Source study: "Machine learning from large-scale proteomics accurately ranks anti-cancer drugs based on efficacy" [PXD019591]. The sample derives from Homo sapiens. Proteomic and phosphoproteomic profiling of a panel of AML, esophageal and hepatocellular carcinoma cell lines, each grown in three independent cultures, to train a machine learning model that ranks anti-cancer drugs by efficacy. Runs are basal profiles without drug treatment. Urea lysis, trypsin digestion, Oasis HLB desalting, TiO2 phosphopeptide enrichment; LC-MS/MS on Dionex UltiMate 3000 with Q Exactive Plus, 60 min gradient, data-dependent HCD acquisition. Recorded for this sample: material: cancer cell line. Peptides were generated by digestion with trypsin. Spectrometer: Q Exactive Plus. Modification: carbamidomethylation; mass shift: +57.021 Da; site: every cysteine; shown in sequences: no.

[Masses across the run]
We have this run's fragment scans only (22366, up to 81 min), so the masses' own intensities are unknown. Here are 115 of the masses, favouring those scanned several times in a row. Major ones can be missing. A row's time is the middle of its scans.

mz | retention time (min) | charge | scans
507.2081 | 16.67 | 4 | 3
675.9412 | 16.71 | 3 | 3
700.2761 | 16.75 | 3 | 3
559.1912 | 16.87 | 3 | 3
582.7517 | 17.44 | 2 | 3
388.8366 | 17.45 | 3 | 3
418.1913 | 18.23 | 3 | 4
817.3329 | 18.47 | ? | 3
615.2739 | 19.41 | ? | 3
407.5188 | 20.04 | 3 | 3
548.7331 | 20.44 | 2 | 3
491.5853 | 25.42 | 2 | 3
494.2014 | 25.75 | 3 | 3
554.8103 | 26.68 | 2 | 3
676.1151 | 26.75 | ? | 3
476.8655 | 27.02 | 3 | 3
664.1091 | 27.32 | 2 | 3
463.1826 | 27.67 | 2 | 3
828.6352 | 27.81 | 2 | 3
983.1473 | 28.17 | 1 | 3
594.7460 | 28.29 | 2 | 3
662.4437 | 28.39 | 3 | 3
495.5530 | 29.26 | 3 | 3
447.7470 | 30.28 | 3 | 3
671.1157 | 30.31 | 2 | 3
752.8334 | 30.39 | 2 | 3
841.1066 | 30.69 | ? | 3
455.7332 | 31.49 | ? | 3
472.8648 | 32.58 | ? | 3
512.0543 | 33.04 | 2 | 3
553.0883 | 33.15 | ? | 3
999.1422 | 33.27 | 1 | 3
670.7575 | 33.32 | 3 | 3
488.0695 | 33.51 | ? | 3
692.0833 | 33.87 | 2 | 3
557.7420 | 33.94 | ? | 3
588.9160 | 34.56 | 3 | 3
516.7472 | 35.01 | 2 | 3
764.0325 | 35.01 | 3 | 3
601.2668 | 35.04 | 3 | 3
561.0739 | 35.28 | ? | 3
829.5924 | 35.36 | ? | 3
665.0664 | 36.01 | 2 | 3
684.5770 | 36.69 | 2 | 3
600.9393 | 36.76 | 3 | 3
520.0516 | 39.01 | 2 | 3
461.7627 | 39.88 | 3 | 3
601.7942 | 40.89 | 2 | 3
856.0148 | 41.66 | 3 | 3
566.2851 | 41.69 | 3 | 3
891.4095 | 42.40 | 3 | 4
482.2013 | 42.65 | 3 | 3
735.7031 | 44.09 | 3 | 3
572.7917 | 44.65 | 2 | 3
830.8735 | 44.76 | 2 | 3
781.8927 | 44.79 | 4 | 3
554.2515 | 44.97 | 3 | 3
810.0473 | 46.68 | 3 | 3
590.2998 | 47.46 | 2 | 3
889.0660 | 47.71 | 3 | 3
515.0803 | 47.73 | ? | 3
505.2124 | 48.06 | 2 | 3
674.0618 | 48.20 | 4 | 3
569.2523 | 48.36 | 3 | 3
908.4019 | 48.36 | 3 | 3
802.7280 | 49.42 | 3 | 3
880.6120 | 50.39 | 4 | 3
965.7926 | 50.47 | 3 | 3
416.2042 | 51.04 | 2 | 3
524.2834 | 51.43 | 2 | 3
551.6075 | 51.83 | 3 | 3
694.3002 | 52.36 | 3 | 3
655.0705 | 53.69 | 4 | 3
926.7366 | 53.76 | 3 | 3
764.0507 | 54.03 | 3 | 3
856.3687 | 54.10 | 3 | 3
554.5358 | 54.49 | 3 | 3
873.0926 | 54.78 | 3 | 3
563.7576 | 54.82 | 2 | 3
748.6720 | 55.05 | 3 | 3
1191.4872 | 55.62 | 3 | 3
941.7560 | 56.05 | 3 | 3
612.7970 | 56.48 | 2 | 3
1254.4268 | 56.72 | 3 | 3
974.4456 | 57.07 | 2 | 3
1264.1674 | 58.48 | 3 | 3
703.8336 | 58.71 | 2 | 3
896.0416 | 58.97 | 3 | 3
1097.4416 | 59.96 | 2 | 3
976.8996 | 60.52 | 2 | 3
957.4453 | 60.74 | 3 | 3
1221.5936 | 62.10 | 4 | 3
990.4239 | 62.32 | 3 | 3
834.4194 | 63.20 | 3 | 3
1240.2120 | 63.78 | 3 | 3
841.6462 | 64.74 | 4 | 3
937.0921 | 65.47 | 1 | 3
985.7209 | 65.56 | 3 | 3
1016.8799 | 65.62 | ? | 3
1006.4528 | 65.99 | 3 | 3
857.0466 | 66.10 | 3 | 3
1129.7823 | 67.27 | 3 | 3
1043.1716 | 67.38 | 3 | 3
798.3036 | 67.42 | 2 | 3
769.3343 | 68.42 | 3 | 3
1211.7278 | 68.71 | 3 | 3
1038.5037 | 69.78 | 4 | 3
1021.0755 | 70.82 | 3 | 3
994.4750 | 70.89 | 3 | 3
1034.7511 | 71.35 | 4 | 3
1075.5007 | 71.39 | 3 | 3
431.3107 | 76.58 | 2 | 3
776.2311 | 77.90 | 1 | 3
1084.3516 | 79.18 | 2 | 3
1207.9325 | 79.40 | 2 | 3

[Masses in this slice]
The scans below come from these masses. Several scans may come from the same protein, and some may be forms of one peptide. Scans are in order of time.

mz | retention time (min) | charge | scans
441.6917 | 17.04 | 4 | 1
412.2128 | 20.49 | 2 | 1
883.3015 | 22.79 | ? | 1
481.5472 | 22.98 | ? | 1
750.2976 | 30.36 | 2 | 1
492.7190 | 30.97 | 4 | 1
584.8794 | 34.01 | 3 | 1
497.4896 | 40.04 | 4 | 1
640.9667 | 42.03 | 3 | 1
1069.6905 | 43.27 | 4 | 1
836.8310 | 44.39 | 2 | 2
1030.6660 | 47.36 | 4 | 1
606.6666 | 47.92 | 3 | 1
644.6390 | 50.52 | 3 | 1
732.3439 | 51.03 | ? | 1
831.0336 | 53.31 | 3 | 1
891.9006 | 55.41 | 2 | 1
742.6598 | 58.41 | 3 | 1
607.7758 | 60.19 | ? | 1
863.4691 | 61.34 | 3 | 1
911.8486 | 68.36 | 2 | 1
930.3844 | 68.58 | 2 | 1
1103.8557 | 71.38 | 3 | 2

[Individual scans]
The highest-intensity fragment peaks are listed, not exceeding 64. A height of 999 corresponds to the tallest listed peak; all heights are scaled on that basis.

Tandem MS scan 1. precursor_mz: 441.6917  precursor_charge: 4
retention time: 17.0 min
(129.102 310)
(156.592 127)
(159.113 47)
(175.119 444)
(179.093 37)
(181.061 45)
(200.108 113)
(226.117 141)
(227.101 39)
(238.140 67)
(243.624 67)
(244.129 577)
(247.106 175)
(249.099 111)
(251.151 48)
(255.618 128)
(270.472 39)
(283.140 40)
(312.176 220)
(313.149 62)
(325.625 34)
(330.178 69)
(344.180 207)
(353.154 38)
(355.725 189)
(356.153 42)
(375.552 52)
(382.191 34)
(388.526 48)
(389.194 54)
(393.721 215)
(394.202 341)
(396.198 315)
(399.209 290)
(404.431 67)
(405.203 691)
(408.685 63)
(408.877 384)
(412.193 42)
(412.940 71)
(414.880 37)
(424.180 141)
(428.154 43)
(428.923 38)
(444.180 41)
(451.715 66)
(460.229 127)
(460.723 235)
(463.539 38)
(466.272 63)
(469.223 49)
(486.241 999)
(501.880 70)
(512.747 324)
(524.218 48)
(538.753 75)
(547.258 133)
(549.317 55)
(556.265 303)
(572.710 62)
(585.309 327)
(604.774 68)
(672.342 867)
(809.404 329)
Proposed peptides: {"KDS(ph)QNSSQHSVSSHR": "low", "KDSQNS(ph)SQHSVSSHR": "low"}
Annotation for the first candidate: 156.592 y2^2; 175.119 y1; 200.108 y3^2; 226.117 b2-H2O; 227.101 b2-NH3; 243.624 y4^2; 244.129 b2; 270.472 y7^3; 312.176 y2; 313.149 b3-H3PO4; 353.154 int(SQH); 396.198 y7-H2O^2; 399.209 y3; 405.203 y7^2; 460.229 y8-H2O^2; 460.723 y8-NH3^2; 486.241 y4; 512.747 y9^2; 547.258 y10-H2O^2; 556.265 y10^2; 585.309 y5; 604.774 y11-NH3^2; 672.342 y6; 809.404 y7

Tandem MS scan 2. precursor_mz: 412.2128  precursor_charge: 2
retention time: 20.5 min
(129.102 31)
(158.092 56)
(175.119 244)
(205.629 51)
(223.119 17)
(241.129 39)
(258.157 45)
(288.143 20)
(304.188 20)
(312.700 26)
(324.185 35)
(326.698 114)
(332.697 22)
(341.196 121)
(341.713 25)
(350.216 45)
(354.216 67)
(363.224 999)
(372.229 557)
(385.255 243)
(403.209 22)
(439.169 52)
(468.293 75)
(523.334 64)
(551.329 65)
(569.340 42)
Proposed peptides: none found

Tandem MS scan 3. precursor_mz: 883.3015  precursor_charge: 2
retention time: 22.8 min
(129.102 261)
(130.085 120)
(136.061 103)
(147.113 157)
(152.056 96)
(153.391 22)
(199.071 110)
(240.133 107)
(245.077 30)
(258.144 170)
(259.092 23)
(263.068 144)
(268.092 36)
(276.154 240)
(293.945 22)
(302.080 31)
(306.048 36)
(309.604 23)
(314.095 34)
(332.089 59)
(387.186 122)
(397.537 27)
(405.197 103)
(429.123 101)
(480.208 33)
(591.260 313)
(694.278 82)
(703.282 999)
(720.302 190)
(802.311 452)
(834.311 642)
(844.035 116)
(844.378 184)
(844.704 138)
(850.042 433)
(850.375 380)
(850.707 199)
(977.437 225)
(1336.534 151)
Proposed peptides: {"M(ox)DS(ph)DEDEKEGEEEK": "very high"}
Annotation: 129.102 y1-H2O; 130.085 y1-NH3; 147.113 y1; 199.071 b2-CH4SO; 245.077 int(DE); 258.144 y2-H2O; 259.092 int(EE); 263.068 b2; 276.154 y2; 332.089 b3-H3PO4; 387.186 y3-H2O; 405.197 y3; 591.260 y5; 703.282 y6-NH3; 720.302 y6; 834.311 precursor-H3PO4^2; 977.437 y8; 1336.534 y11

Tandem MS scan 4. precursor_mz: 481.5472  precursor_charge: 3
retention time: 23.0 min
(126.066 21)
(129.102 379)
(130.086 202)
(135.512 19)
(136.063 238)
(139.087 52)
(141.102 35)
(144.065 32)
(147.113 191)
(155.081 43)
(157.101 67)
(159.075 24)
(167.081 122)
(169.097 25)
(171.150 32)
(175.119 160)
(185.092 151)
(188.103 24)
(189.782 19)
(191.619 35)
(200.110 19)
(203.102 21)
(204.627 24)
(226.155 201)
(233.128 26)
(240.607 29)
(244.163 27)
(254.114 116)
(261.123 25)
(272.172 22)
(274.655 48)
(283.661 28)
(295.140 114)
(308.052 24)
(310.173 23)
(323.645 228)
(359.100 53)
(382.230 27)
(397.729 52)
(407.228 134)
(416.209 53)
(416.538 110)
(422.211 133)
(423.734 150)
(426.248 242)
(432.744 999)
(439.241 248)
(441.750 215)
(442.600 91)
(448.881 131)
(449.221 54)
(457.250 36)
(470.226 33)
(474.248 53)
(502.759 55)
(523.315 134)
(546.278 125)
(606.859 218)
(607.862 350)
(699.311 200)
Proposed peptides: {"S(ph)PSSGSGGGGPKPYK": "high", "SPS(ph)SGSGGGGPKPYK": "very low"}
Annotation for the first candidate: 129.102 y1-H2O; 130.086 y1-NH3; 147.113 y1; 167.081 b2-H3PO4; 254.114 b3-H3PO4; 310.173 y2; 407.228 y3; 448.881 precursor-H3PO4^3; 474.248 y10^2; 502.759 y11^2; 546.278 y12^2

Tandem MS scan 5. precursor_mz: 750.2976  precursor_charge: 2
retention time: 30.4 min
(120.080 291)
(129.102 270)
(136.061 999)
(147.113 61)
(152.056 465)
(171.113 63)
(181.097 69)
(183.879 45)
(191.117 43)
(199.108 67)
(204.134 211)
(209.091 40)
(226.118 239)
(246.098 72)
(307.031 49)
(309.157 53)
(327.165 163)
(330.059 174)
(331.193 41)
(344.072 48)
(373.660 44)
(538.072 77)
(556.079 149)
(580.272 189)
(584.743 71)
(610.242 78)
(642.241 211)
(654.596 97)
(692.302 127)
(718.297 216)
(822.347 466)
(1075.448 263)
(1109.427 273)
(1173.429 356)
Proposed peptides: {"TPQPSS(ph)PM(ox)DQMGK": "moderate", "TPQPS(ph)SPM(ox)DQMGK": "very low", "TPQPS(ph)SPMDQM(ox)GK": "very low"}
Annotation for the first candidate: 129.102 y1-H2O; 147.113 y1; 171.113 a2; 181.097 b2-H2O; 199.108 b2; 204.134 y2; 309.157 b3-H2O; 327.165 b3; 580.272 b6-H3PO4; 642.241 y11-H2O^2; 718.297 precursor-CH4SO^2; 822.347 y7; 1075.448 y10-H3PO4; 1109.427 y10-CH4SO; 1173.429 y10

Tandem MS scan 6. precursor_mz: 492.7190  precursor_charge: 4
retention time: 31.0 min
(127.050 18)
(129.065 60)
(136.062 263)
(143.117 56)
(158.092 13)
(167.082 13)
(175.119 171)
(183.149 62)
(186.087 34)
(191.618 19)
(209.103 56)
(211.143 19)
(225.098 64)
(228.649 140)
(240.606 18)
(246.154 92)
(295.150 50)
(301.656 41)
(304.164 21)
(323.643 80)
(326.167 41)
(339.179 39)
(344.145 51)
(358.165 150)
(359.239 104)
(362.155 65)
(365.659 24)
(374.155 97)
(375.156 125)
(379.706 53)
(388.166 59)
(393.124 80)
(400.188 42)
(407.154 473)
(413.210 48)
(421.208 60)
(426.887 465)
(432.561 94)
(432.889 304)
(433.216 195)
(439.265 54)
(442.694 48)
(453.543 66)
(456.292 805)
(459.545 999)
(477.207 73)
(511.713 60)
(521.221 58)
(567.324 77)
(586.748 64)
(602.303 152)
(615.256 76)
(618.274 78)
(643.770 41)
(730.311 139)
Proposed peptides: {"SHHAPMS(ph)PGSSGGGGQPLAR": "high"}
Annotation: 158.092 y1-NH3; 175.119 y1; 225.098 b2; 228.649 y4^2; 246.154 y2; 344.145 b3-H2O; 359.239 y3; 362.155 b3; 365.659 b7-H3PO4^2; 439.265 y4-NH3; 442.694 b9-H3PO4^2; 456.292 y4; 567.324 y5-NH3; 586.748 b13-H3PO4^2; 615.256 b14-H3PO4^2; 643.770 b15-H3PO4^2; 730.311 b7-H3PO4

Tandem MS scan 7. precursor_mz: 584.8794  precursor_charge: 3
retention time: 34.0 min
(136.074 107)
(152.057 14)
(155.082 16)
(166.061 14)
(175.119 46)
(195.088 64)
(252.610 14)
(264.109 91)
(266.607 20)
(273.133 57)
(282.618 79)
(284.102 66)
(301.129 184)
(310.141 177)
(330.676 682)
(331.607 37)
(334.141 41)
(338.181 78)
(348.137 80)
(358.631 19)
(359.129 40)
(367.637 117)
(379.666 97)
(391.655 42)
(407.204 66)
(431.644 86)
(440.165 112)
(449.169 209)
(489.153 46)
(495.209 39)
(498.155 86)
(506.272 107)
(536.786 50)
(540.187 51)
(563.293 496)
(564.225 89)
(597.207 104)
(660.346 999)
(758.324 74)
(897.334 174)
Proposed peptides: {"YHGHS(ph)MSDPGVS(ph)YR": "very high"}
Annotation: 136.074 Imm-Y; 155.082 int(PG); 175.119 y1; 195.088 int(HG); 273.133 a2; 282.618 b5-H3PO4^2; 301.129 b2; 330.676 y6-H3PO4^2; 331.607 b5^2; 338.181 y2; 348.137 b6-H3PO4^2; 379.666 y6^2; 391.655 b7-H3PO4^2; 407.204 y3-H3PO4; 449.169 b8-H3PO4^2; 489.153 b8-H2O^2; 495.209 b4; 498.155 b8^2; 506.272 y4-H3PO4; 563.293 y5-H3PO4; 564.225 b5-H3PO4; 660.346 y6-H3PO4; 758.324 y6; 897.334 b8-H3PO4

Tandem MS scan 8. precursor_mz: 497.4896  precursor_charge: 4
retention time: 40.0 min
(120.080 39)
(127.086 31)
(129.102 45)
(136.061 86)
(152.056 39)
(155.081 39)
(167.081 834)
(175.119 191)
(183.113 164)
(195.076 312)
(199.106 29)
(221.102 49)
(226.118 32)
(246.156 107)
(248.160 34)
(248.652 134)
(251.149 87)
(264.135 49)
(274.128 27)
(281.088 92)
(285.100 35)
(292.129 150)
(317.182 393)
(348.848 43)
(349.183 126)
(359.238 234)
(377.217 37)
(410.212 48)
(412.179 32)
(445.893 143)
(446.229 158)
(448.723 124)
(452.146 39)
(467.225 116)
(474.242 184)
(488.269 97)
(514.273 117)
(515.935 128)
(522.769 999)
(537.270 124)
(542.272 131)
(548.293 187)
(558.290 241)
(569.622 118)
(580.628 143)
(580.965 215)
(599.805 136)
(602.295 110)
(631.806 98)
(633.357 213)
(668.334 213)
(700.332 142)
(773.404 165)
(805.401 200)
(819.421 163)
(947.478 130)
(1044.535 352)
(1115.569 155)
Proposed peptides: {"LS(ph)PPLHM(ox)APGAGEHHLAR": "very high"}
Annotation: 127.086 int(PG-CO); 155.081 int(PG); 175.119 y1; 183.113 b2-H3PO4; 226.118 int(APG); 246.156 y2; 248.652 y4^2; 251.149 int(LH); 281.088 b2; 285.100 int(HM(ox)); 317.182 y5^2; 348.848 y10^3; 359.238 y3; 377.217 b4-H3PO4; 410.212 y7^2; 412.179 int(PGAGE); 467.225 y13^3; 474.242 y9^2; 522.769 y10^2; 537.270 y15^3; 558.290 y11^2; 569.622 y16^3; 599.805 y12-CH4SO^2; 631.806 y12^2; 633.357 y5; 668.334 y13-CH4SO^2; 700.332 y13^2; 773.404 y15-CH4SO^2; 805.401 y15^2; 819.421 y7; 947.478 y9; 1044.535 y10; 1115.569 y11

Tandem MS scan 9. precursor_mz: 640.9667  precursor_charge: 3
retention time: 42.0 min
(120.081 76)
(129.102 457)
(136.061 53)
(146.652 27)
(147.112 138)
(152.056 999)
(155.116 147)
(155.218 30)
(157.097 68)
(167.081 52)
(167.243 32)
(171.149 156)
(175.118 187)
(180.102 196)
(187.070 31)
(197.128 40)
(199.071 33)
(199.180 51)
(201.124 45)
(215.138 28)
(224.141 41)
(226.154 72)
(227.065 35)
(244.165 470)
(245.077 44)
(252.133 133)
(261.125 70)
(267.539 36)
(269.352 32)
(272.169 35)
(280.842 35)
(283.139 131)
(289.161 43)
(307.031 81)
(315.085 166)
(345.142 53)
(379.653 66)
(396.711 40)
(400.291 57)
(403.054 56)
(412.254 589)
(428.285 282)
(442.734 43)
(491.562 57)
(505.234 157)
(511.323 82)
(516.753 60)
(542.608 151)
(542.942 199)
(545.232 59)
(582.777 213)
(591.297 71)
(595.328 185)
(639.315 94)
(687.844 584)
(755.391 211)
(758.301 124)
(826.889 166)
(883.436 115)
Proposed peptides: not identified

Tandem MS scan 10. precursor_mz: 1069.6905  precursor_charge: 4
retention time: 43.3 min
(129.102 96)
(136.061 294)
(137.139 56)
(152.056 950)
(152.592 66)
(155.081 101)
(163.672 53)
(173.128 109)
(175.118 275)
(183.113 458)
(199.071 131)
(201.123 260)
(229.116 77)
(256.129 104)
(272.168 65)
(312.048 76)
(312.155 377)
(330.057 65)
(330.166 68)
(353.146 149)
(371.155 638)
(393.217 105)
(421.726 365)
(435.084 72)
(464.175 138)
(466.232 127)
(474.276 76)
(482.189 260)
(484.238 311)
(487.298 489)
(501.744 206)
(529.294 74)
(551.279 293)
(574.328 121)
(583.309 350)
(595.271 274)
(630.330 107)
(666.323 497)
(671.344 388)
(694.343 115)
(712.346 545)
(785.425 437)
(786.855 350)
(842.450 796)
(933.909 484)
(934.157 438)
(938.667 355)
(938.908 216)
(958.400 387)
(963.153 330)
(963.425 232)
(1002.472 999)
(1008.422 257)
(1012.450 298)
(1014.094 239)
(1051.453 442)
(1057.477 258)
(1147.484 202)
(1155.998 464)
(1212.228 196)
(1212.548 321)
Proposed peptides: {"LSEPGTDLVEPS(ph)PKHT(ph)PNTSDNEGS(ph)DTEVCGPNSPSKR": "very low", "LSEPGTDLVEPS(ph)PKHTPNTS(ph)DNEGS(ph)DTEVCGPNSPSKR": "very low", "LSEPGTDLVEPS(ph)PKHTPNT(ph)SDNEGS(ph)DTEVCGPNSPSKR": "very low", "LSEPGTDLVEPSPKHT(ph)PNTS(ph)DNEGS(ph)DTEVCGPNSPSKR": "very low"}
Annotation for the first candidate: 155.081 int(PG); 173.128 a2; 175.118 y1; 183.113 b2-H2O; 201.123 b2; 229.116 int(DL); 256.129 int(PGT); 312.155 b3-H2O; 330.166 b3; 371.155 int(SEPG); 393.217 y7^2; 421.726 y8^2; 466.232 b5-H2O; 484.238 b5; 487.298 y4; 501.744 y9^2; 551.279 y10^2; 574.328 y5; 583.309 int(PGTDLV); 666.323 y12^2; 671.344 y6-NH3; 785.425 y7; 786.855 y15-H3PO4^2; 842.450 y8; 1002.472 y9

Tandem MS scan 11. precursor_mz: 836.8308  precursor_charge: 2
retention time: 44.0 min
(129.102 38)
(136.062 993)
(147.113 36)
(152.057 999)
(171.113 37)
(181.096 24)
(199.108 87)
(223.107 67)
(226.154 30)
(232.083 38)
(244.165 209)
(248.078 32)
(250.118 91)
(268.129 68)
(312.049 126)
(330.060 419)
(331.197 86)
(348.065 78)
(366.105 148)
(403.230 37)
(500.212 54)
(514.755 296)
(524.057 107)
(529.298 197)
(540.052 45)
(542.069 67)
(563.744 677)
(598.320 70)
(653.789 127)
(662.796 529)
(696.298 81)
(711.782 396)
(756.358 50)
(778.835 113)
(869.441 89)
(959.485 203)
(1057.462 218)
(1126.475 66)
Proposed peptides: {"YSPTS(ph)PTYS(ph)PTSPK": "very high"}
Annotation: 129.102 y1-H2O; 147.113 y1; 171.113 int(PT-CO); 181.096 int(PT-H2O); 199.108 int(PT); 223.107 a2; 226.154 y2-H2O; 244.165 y2; 331.197 y3; 366.105 int(PTS(ph)); 529.298 y5; 563.744 y10-H3PO4^2; 598.320 y6-H3PO4; 662.796 y12-H3PO4^2; 696.298 y6; 711.782 y12^2; 959.485 y9-H3PO4; 1057.462 y9; 1126.475 y10-H3PO4

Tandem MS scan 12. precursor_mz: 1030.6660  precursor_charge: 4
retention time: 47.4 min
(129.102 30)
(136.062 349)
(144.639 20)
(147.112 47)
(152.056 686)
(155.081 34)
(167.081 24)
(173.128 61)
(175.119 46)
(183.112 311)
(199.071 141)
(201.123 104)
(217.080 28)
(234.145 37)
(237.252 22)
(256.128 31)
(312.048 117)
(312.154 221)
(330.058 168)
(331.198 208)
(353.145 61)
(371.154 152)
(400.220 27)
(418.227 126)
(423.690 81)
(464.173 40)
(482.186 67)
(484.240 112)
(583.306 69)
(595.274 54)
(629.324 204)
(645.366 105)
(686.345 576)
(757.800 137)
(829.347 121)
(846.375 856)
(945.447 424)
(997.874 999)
Proposed peptides: {"LSEPGTDLVEPS(ph)PKHT(ph)PNTSDNEGS(ph)DTEVCGPNSPSK": "very low", "LSEPGTDLVEPS(ph)PKHT(ph)PNTS(ph)DNEGSDTEVCGPNSPSK": "very low", "LSEPGT(ph)DLVEPS(ph)PKHT(ph)PNTSDNEGSDTEVCGPNSPSK": "very low", "LSEPGTDLVEPS(ph)PKHTPNTS(ph)DNEGS(ph)DTEVCGPNSPSK": "very low"}
Annotation for the first candidate: 129.102 y1-H2O; 147.112 y1; 155.081 int(PG); 173.128 a2; 183.112 b2-H2O; 199.071 int(SE-H2O); 201.123 b2; 217.080 int(SE); 234.145 y2; 256.128 int(PGT); 312.154 b3-H2O; 331.198 y3; 371.154 int(SEPG); 400.220 y4-H2O; 418.227 y4; 423.690 y8^2; 484.240 b5; 583.306 int(PGTDLV); 629.324 y6; 686.345 y7; 757.800 y14^2; 829.347 y8-NH3; 846.375 y8; 945.447 y9

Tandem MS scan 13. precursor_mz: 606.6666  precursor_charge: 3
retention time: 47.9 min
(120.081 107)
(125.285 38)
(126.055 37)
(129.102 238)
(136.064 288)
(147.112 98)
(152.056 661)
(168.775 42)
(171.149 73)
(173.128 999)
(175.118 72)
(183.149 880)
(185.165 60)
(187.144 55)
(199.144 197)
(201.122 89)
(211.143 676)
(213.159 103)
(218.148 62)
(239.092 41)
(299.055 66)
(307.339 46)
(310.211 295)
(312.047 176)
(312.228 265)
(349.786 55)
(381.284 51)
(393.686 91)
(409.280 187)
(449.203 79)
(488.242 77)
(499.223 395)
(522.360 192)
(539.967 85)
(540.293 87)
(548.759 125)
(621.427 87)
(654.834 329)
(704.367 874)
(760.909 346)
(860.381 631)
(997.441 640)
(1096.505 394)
Proposed peptides: {"SLPLVVIVHGNQDNNAK": "very high"}
Annotation: 129.102 y1-H2O; 147.112 y1; 171.149 int(VV-CO); 173.128 a2; 183.149 int(LP-CO); 185.165 int(LV-CO); 199.144 int(VV); 201.122 b2; 211.143 int(LP); 213.159 int(LV); 218.148 y2; 310.211 int(PLV); 312.228 int(LVV); 409.280 int(PLVV); 499.223 y9^2; 522.360 int(PLVVI); 548.759 y10^2; 621.427 int(PLVVIV); 654.834 y12^2; 704.367 y13^2; 760.909 y14^2; 860.381 y8; 997.441 y9; 1096.505 y10

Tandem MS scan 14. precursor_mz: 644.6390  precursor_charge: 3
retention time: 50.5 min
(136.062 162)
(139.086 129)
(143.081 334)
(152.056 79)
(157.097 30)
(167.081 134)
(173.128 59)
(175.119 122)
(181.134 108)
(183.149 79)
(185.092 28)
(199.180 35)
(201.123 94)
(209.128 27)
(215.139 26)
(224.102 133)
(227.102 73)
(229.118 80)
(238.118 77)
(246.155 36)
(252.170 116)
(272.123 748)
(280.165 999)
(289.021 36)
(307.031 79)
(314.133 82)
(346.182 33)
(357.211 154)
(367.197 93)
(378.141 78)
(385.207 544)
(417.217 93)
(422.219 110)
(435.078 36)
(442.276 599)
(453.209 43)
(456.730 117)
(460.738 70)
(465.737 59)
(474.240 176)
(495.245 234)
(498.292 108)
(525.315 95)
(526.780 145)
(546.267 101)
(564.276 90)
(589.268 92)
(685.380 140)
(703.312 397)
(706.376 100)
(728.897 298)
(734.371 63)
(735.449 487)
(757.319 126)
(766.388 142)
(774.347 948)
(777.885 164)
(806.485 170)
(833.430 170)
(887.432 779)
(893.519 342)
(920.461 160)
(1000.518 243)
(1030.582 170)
Proposed peptides: {"S(ph)PISPELHSAPLT(ph)PVAR": "very high"}
Annotation: 157.097 int(SP-CO); 167.081 b2-H3PO4; 173.128 int(IS-CO); 175.119 y1; 185.092 int(SP); 201.123 int(IS); 227.102 int(PE); 246.155 y2; 280.165 b3-H3PO4; 314.133 int(SPE); 367.197 b4-H3PO4; 378.141 b3; 417.217 y7^2; 422.219 b8-H3PO4^2; 442.276 y4; 465.737 b9-H3PO4^2; 525.315 y5-H3PO4; 564.276 int(PELHS); 685.380 y13-H3PO4^2; 706.376 b7-H3PO4; 728.897 y14-H3PO4^2; 734.371 y13^2; 735.449 y7-H3PO4; 777.885 y14^2; 806.485 y8-H3PO4; 833.430 y7; 887.432 y8-NH3; 893.519 y9-H3PO4; 1030.582 y10-H3PO4

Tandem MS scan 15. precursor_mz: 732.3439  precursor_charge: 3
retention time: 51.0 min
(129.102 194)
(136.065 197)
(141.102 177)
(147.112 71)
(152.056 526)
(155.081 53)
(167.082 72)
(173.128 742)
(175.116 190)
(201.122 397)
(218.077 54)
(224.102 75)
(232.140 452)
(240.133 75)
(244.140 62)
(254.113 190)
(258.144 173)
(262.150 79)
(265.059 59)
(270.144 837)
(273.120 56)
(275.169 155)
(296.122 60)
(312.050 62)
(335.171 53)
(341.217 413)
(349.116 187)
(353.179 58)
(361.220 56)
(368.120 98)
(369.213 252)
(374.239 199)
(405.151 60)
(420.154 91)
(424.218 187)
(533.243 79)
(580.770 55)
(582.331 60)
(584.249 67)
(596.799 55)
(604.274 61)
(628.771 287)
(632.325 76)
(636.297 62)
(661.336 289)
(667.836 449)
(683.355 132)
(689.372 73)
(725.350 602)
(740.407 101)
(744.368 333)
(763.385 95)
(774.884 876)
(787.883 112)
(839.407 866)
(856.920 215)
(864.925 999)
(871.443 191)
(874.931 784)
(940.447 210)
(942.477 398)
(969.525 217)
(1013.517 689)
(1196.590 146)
Proposed peptides: {"SIS(ph)VPGSPGHAMADTYAVVQK": "moderate", "S(ph)ISVPGSPGHAMADTYAVVQK": "very low"}
Annotation for the first candidate: 129.102 y1-H2O; 147.112 y1; 173.128 a2; 201.122 b2; 258.144 y2-NH3; 270.144 b3-H3PO4; 275.169 y2; 368.120 b3; 369.213 b4-H3PO4; 374.239 y3; 533.243 int(PGSPGH); 744.368 y14^2; 787.883 y15^2; 864.925 y17^2; 1196.590 y11

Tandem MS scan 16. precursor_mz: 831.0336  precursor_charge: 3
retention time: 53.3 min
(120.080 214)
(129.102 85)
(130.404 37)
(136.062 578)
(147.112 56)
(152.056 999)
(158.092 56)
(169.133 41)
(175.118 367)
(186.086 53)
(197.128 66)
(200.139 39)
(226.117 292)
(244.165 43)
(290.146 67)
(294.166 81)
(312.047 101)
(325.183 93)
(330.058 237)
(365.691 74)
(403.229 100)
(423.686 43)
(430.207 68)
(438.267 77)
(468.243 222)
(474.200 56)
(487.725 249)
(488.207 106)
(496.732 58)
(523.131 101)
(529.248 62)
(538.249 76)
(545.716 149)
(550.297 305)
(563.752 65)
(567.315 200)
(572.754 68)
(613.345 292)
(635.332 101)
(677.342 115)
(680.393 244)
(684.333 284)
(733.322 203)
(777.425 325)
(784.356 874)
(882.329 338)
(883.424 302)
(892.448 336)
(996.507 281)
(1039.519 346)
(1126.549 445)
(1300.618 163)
Proposed peptides: {"HRVS(ph)SQAEDTSSSFDNLFIDR": "low", "HRVSS(ph)QAEDTSSSFDNLFIDR": "low"}
Annotation for the first candidate: 120.080 Imm-F; 158.092 y1-NH3; 175.118 y1; 290.146 y2; 294.166 b2; 403.229 y3; 423.686 b7^2; 488.207 b8^2; 496.732 b9-H3PO4^2; 545.716 b9^2; 550.297 y4; 677.342 b6-H3PO4; 777.425 y6; 892.448 y7; 1039.519 y8; 1126.549 y9; 1300.618 y11

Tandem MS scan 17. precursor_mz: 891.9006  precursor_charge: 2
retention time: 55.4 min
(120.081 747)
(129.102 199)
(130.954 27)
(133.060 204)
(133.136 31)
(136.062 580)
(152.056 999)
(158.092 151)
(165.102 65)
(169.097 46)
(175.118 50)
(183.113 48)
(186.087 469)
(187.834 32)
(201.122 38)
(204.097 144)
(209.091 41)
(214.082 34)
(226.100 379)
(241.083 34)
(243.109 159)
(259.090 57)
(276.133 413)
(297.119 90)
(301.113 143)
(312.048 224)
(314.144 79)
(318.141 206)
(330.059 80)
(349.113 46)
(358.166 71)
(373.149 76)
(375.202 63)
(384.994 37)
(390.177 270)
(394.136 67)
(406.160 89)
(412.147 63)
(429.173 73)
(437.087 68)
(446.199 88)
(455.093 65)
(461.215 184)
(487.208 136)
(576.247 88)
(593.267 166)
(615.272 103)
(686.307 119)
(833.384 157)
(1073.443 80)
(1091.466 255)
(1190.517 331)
Proposed peptides: {"DKNEQAFEEVFQNAN": "very high"}
Annotation: 120.081 Imm-F; 133.060 y1; 186.087 y2-H2O; 204.097 y2; 301.113 y3-NH3; 314.144 int(QNA); 318.141 y3; 358.166 b3; 375.202 int(VFQ); 390.177 int(FQN); 406.160 int(FEE); 429.173 y4-NH3; 446.199 y4; 461.215 int(FQNA); 487.208 b4; 576.247 y5-NH3; 593.267 y5; 615.272 b5; 686.307 b6; 833.384 b7; 1073.443 b9-H2O; 1091.466 b9; 1190.517 b10

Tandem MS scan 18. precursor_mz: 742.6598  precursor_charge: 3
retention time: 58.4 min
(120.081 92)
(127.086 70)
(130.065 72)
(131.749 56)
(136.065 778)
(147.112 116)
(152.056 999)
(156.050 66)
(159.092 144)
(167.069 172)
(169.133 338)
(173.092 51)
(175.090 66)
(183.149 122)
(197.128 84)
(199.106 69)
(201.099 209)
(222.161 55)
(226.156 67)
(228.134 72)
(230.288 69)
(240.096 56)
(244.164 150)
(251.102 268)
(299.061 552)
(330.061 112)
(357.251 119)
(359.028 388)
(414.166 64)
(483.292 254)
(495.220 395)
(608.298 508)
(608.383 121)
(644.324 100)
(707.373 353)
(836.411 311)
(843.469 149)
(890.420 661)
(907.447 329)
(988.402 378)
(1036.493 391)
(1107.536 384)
Proposed peptides: no peptide assigned

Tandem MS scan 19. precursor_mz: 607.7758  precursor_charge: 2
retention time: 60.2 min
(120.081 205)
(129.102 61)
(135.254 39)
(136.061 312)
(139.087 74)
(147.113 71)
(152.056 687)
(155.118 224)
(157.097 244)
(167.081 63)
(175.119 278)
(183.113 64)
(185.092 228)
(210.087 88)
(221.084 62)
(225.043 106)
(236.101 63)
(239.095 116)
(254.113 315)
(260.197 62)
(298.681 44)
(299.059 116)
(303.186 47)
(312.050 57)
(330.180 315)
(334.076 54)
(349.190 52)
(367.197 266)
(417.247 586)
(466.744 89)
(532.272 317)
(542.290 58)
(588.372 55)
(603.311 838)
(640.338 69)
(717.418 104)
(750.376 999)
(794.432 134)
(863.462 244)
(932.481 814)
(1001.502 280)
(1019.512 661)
Proposed peptides: {"PSS(ph)LFADLER": "very high"}
Annotation: 120.081 Imm-F; 157.097 a2; 167.081 b2-H2O; 175.119 y1; 185.092 b2; 254.113 b3-H3PO4; 334.076 b3-H2O; 367.197 b4-H3PO4; 417.247 y3; 466.744 y8-H3PO4^2; 532.272 y4; 603.311 y5; 750.376 y6; 863.462 y7; 932.481 y8-H3PO4; 1019.512 y9-H3PO4

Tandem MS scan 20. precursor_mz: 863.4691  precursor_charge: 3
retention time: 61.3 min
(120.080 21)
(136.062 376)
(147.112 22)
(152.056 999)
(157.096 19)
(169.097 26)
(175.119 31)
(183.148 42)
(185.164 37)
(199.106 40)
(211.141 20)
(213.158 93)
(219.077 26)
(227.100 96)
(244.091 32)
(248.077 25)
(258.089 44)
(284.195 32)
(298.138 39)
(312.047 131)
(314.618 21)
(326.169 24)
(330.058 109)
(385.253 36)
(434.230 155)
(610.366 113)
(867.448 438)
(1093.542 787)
Proposed peptides: {"VLAPLPDPGPPSLAVAPEPCPQPLR": "high"}
Annotation: 169.097 int(AP); 175.119 y1; 183.148 int(PL-CO); 185.164 a2; 199.106 int(PE-CO); 211.141 int(PL); 213.158 b2; 227.100 int(PE); 258.089 int(PC); 284.195 b3; 298.138 int(APE); 326.169 int(LPD); 385.253 y3; 434.230 y7^2; 610.366 y5; 867.448 y7; 1093.542 y9

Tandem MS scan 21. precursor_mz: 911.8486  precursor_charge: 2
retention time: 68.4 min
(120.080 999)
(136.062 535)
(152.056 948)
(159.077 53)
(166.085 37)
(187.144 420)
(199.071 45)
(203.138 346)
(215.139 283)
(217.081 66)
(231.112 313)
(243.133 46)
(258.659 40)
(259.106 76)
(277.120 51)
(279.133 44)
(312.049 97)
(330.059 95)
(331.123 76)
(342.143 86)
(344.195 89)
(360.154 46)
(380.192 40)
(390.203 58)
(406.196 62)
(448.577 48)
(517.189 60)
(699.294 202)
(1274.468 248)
Proposed peptides: {"ASGDGES(ph)LDEDSEFTLA": "low", "ASGDGESLDEDS(ph)EFTLA": "very low", "ASGDGESLDEDSEFT(ph)LA": "very low"}
Annotation for the first candidate: 120.080 Imm-F; 159.077 b2; 203.138 y2; 331.123 b4; 517.189 b6; 699.294 b8-H3PO4; 1274.468 b13-H3PO4

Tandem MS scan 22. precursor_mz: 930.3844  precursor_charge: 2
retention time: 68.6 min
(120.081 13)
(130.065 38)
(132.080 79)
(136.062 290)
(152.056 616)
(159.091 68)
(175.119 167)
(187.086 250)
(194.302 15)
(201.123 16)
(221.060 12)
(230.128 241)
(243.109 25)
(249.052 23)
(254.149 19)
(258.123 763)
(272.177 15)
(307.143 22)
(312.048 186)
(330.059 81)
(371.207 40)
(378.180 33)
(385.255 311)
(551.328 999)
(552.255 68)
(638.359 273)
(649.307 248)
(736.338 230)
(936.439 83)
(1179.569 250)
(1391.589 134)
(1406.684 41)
Proposed peptides: {"AWLDEDS(ph)NLSPS(ph)PLR": "very high"}
Annotation: 159.091 Imm-W; 175.119 y1; 201.123 int(LS); 230.128 a2; 258.123 b2; 371.207 b3; 385.255 y3; 551.328 y5-H3PO4; 552.255 y4; 638.359 y6-H3PO4; 649.307 y5; 736.338 y6; 1391.589 y12-H3PO4

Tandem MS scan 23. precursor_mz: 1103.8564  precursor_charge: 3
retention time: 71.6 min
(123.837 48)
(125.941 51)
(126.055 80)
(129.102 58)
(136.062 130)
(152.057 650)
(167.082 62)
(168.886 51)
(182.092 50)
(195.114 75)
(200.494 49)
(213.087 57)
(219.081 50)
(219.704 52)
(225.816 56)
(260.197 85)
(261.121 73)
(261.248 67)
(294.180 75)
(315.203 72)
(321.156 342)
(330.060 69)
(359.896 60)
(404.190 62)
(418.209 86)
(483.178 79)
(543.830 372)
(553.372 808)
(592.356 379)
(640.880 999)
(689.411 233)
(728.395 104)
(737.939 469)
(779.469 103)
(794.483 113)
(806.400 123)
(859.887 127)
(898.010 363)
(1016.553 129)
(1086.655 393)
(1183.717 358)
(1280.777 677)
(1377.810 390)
Proposed peptides: {"YPLCS(ph)ADAAVSTTPPGS(ph)PPPPPPLPEPPVLK": "very low", "YPLCSADAAVSTT(ph)PPGS(ph)PPPPPPLPEPPVLK": "very low", "YPLCSADAAVS(ph)TTPPGS(ph)PPPPPPLPEPPVLK": "very low", "YPLCSADAAVST(ph)TPPGS(ph)PPPPPPLPEPPVLK": "very low"}
Annotation for the first candidate: 129.102 y1-H2O; 195.114 int(PP); 260.197 y2; 261.121 b2; 294.180 int(PPV); 543.830 y10^2; 553.372 y5; 592.356 y11^2; 640.880 y12^2; 689.411 y13^2; 737.939 y14^2; 779.469 y7; 898.010 y18-H3PO4^2; 1086.655 y10; 1183.717 y11; 1280.777 y12; 1377.810 y13

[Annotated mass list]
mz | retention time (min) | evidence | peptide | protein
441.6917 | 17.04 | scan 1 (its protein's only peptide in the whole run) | KDS(ph)QNSSQHSVSSHR (site uncertain) | MAGI1 (rests on one peptide)
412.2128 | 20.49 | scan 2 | unknown | -
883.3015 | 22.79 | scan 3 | M(ox)DS(ph)DEDEKEGEEEK | IWS1
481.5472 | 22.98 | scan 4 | S(ph)PSSGSGGGGPKPYK (site uncertain) | ZNF777
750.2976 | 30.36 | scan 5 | TPQPSS(ph)PM(ox)DQMGK (site uncertain) | ARID1A
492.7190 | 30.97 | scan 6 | SHHAPMS(ph)PGSSGGGGQPLAR | ARID1A
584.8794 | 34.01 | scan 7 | YHGHS(ph)MSDPGVS(ph)YR | PDHA1 (or a close relative)
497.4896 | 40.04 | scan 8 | LS(ph)PPLHM(ox)APGAGEHHLAR | MEX3B
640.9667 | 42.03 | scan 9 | unknown | -
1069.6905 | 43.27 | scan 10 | LSEPGTDLVEPS(ph)PKHT(ph)PNTSDNEGS(ph)DTEVCGPNSPSKR (only a guess) | PDZD8, if the peptide is right
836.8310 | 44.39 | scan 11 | YSPTS(ph)PTYS(ph)PTSPK | POLR2A
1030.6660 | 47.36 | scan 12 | LSEPGTDLVEPS(ph)PKHT(ph)PNTSDNEGS(ph)DTEVCGPNSPSK (only a guess) | PDZD8, if the peptide is right
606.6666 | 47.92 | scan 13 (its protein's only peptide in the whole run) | SLPLVVIVHGNQDNNAK | STAT6 (rests on one peptide)
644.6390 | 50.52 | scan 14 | S(ph)PISPELHSAPLT(ph)PVAR | KANSL1
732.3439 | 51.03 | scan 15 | SIS(ph)VPGSPGHAMADTYAVVQK (site uncertain) | PTPN18
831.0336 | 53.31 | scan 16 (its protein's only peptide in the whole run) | HRVS(ph)SQAEDTSSSFDNLFIDR (site uncertain) | POLR2M (rests on one peptide)
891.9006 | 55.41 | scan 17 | DKNEQAFEEVFQNAN | RPA1
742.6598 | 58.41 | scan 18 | unknown | -
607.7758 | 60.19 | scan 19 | PSS(ph)LFADLER | MEX3B
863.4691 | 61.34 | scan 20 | VLAPLPDPGPPSLAVAPEPCPQPLR | IRF3
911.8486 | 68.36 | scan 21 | ASGDGES(ph)LDEDSEFTLA (site uncertain) | NAP1L4
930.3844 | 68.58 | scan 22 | AWLDEDS(ph)NLSPS(ph)PLR | INO80B
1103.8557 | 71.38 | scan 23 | YPLCS(ph)ADAAVSTTPPGS(ph)PPPPPPLPEPPVLK (site uncertain) | DIDO1

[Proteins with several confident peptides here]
- Scans 5 and 6: 2 peptides of AT-rich interactive domain-containing protein 1A (ARID1A, O14497). These scans cover residues 357-389 of its 2285 residues.
- Scans 8 and 19: 2 peptides of RNA-binding protein MEX3B (MEX3B, Q6ZN04). These scans cover residues 2-11 and 441-458 of its 569 residues.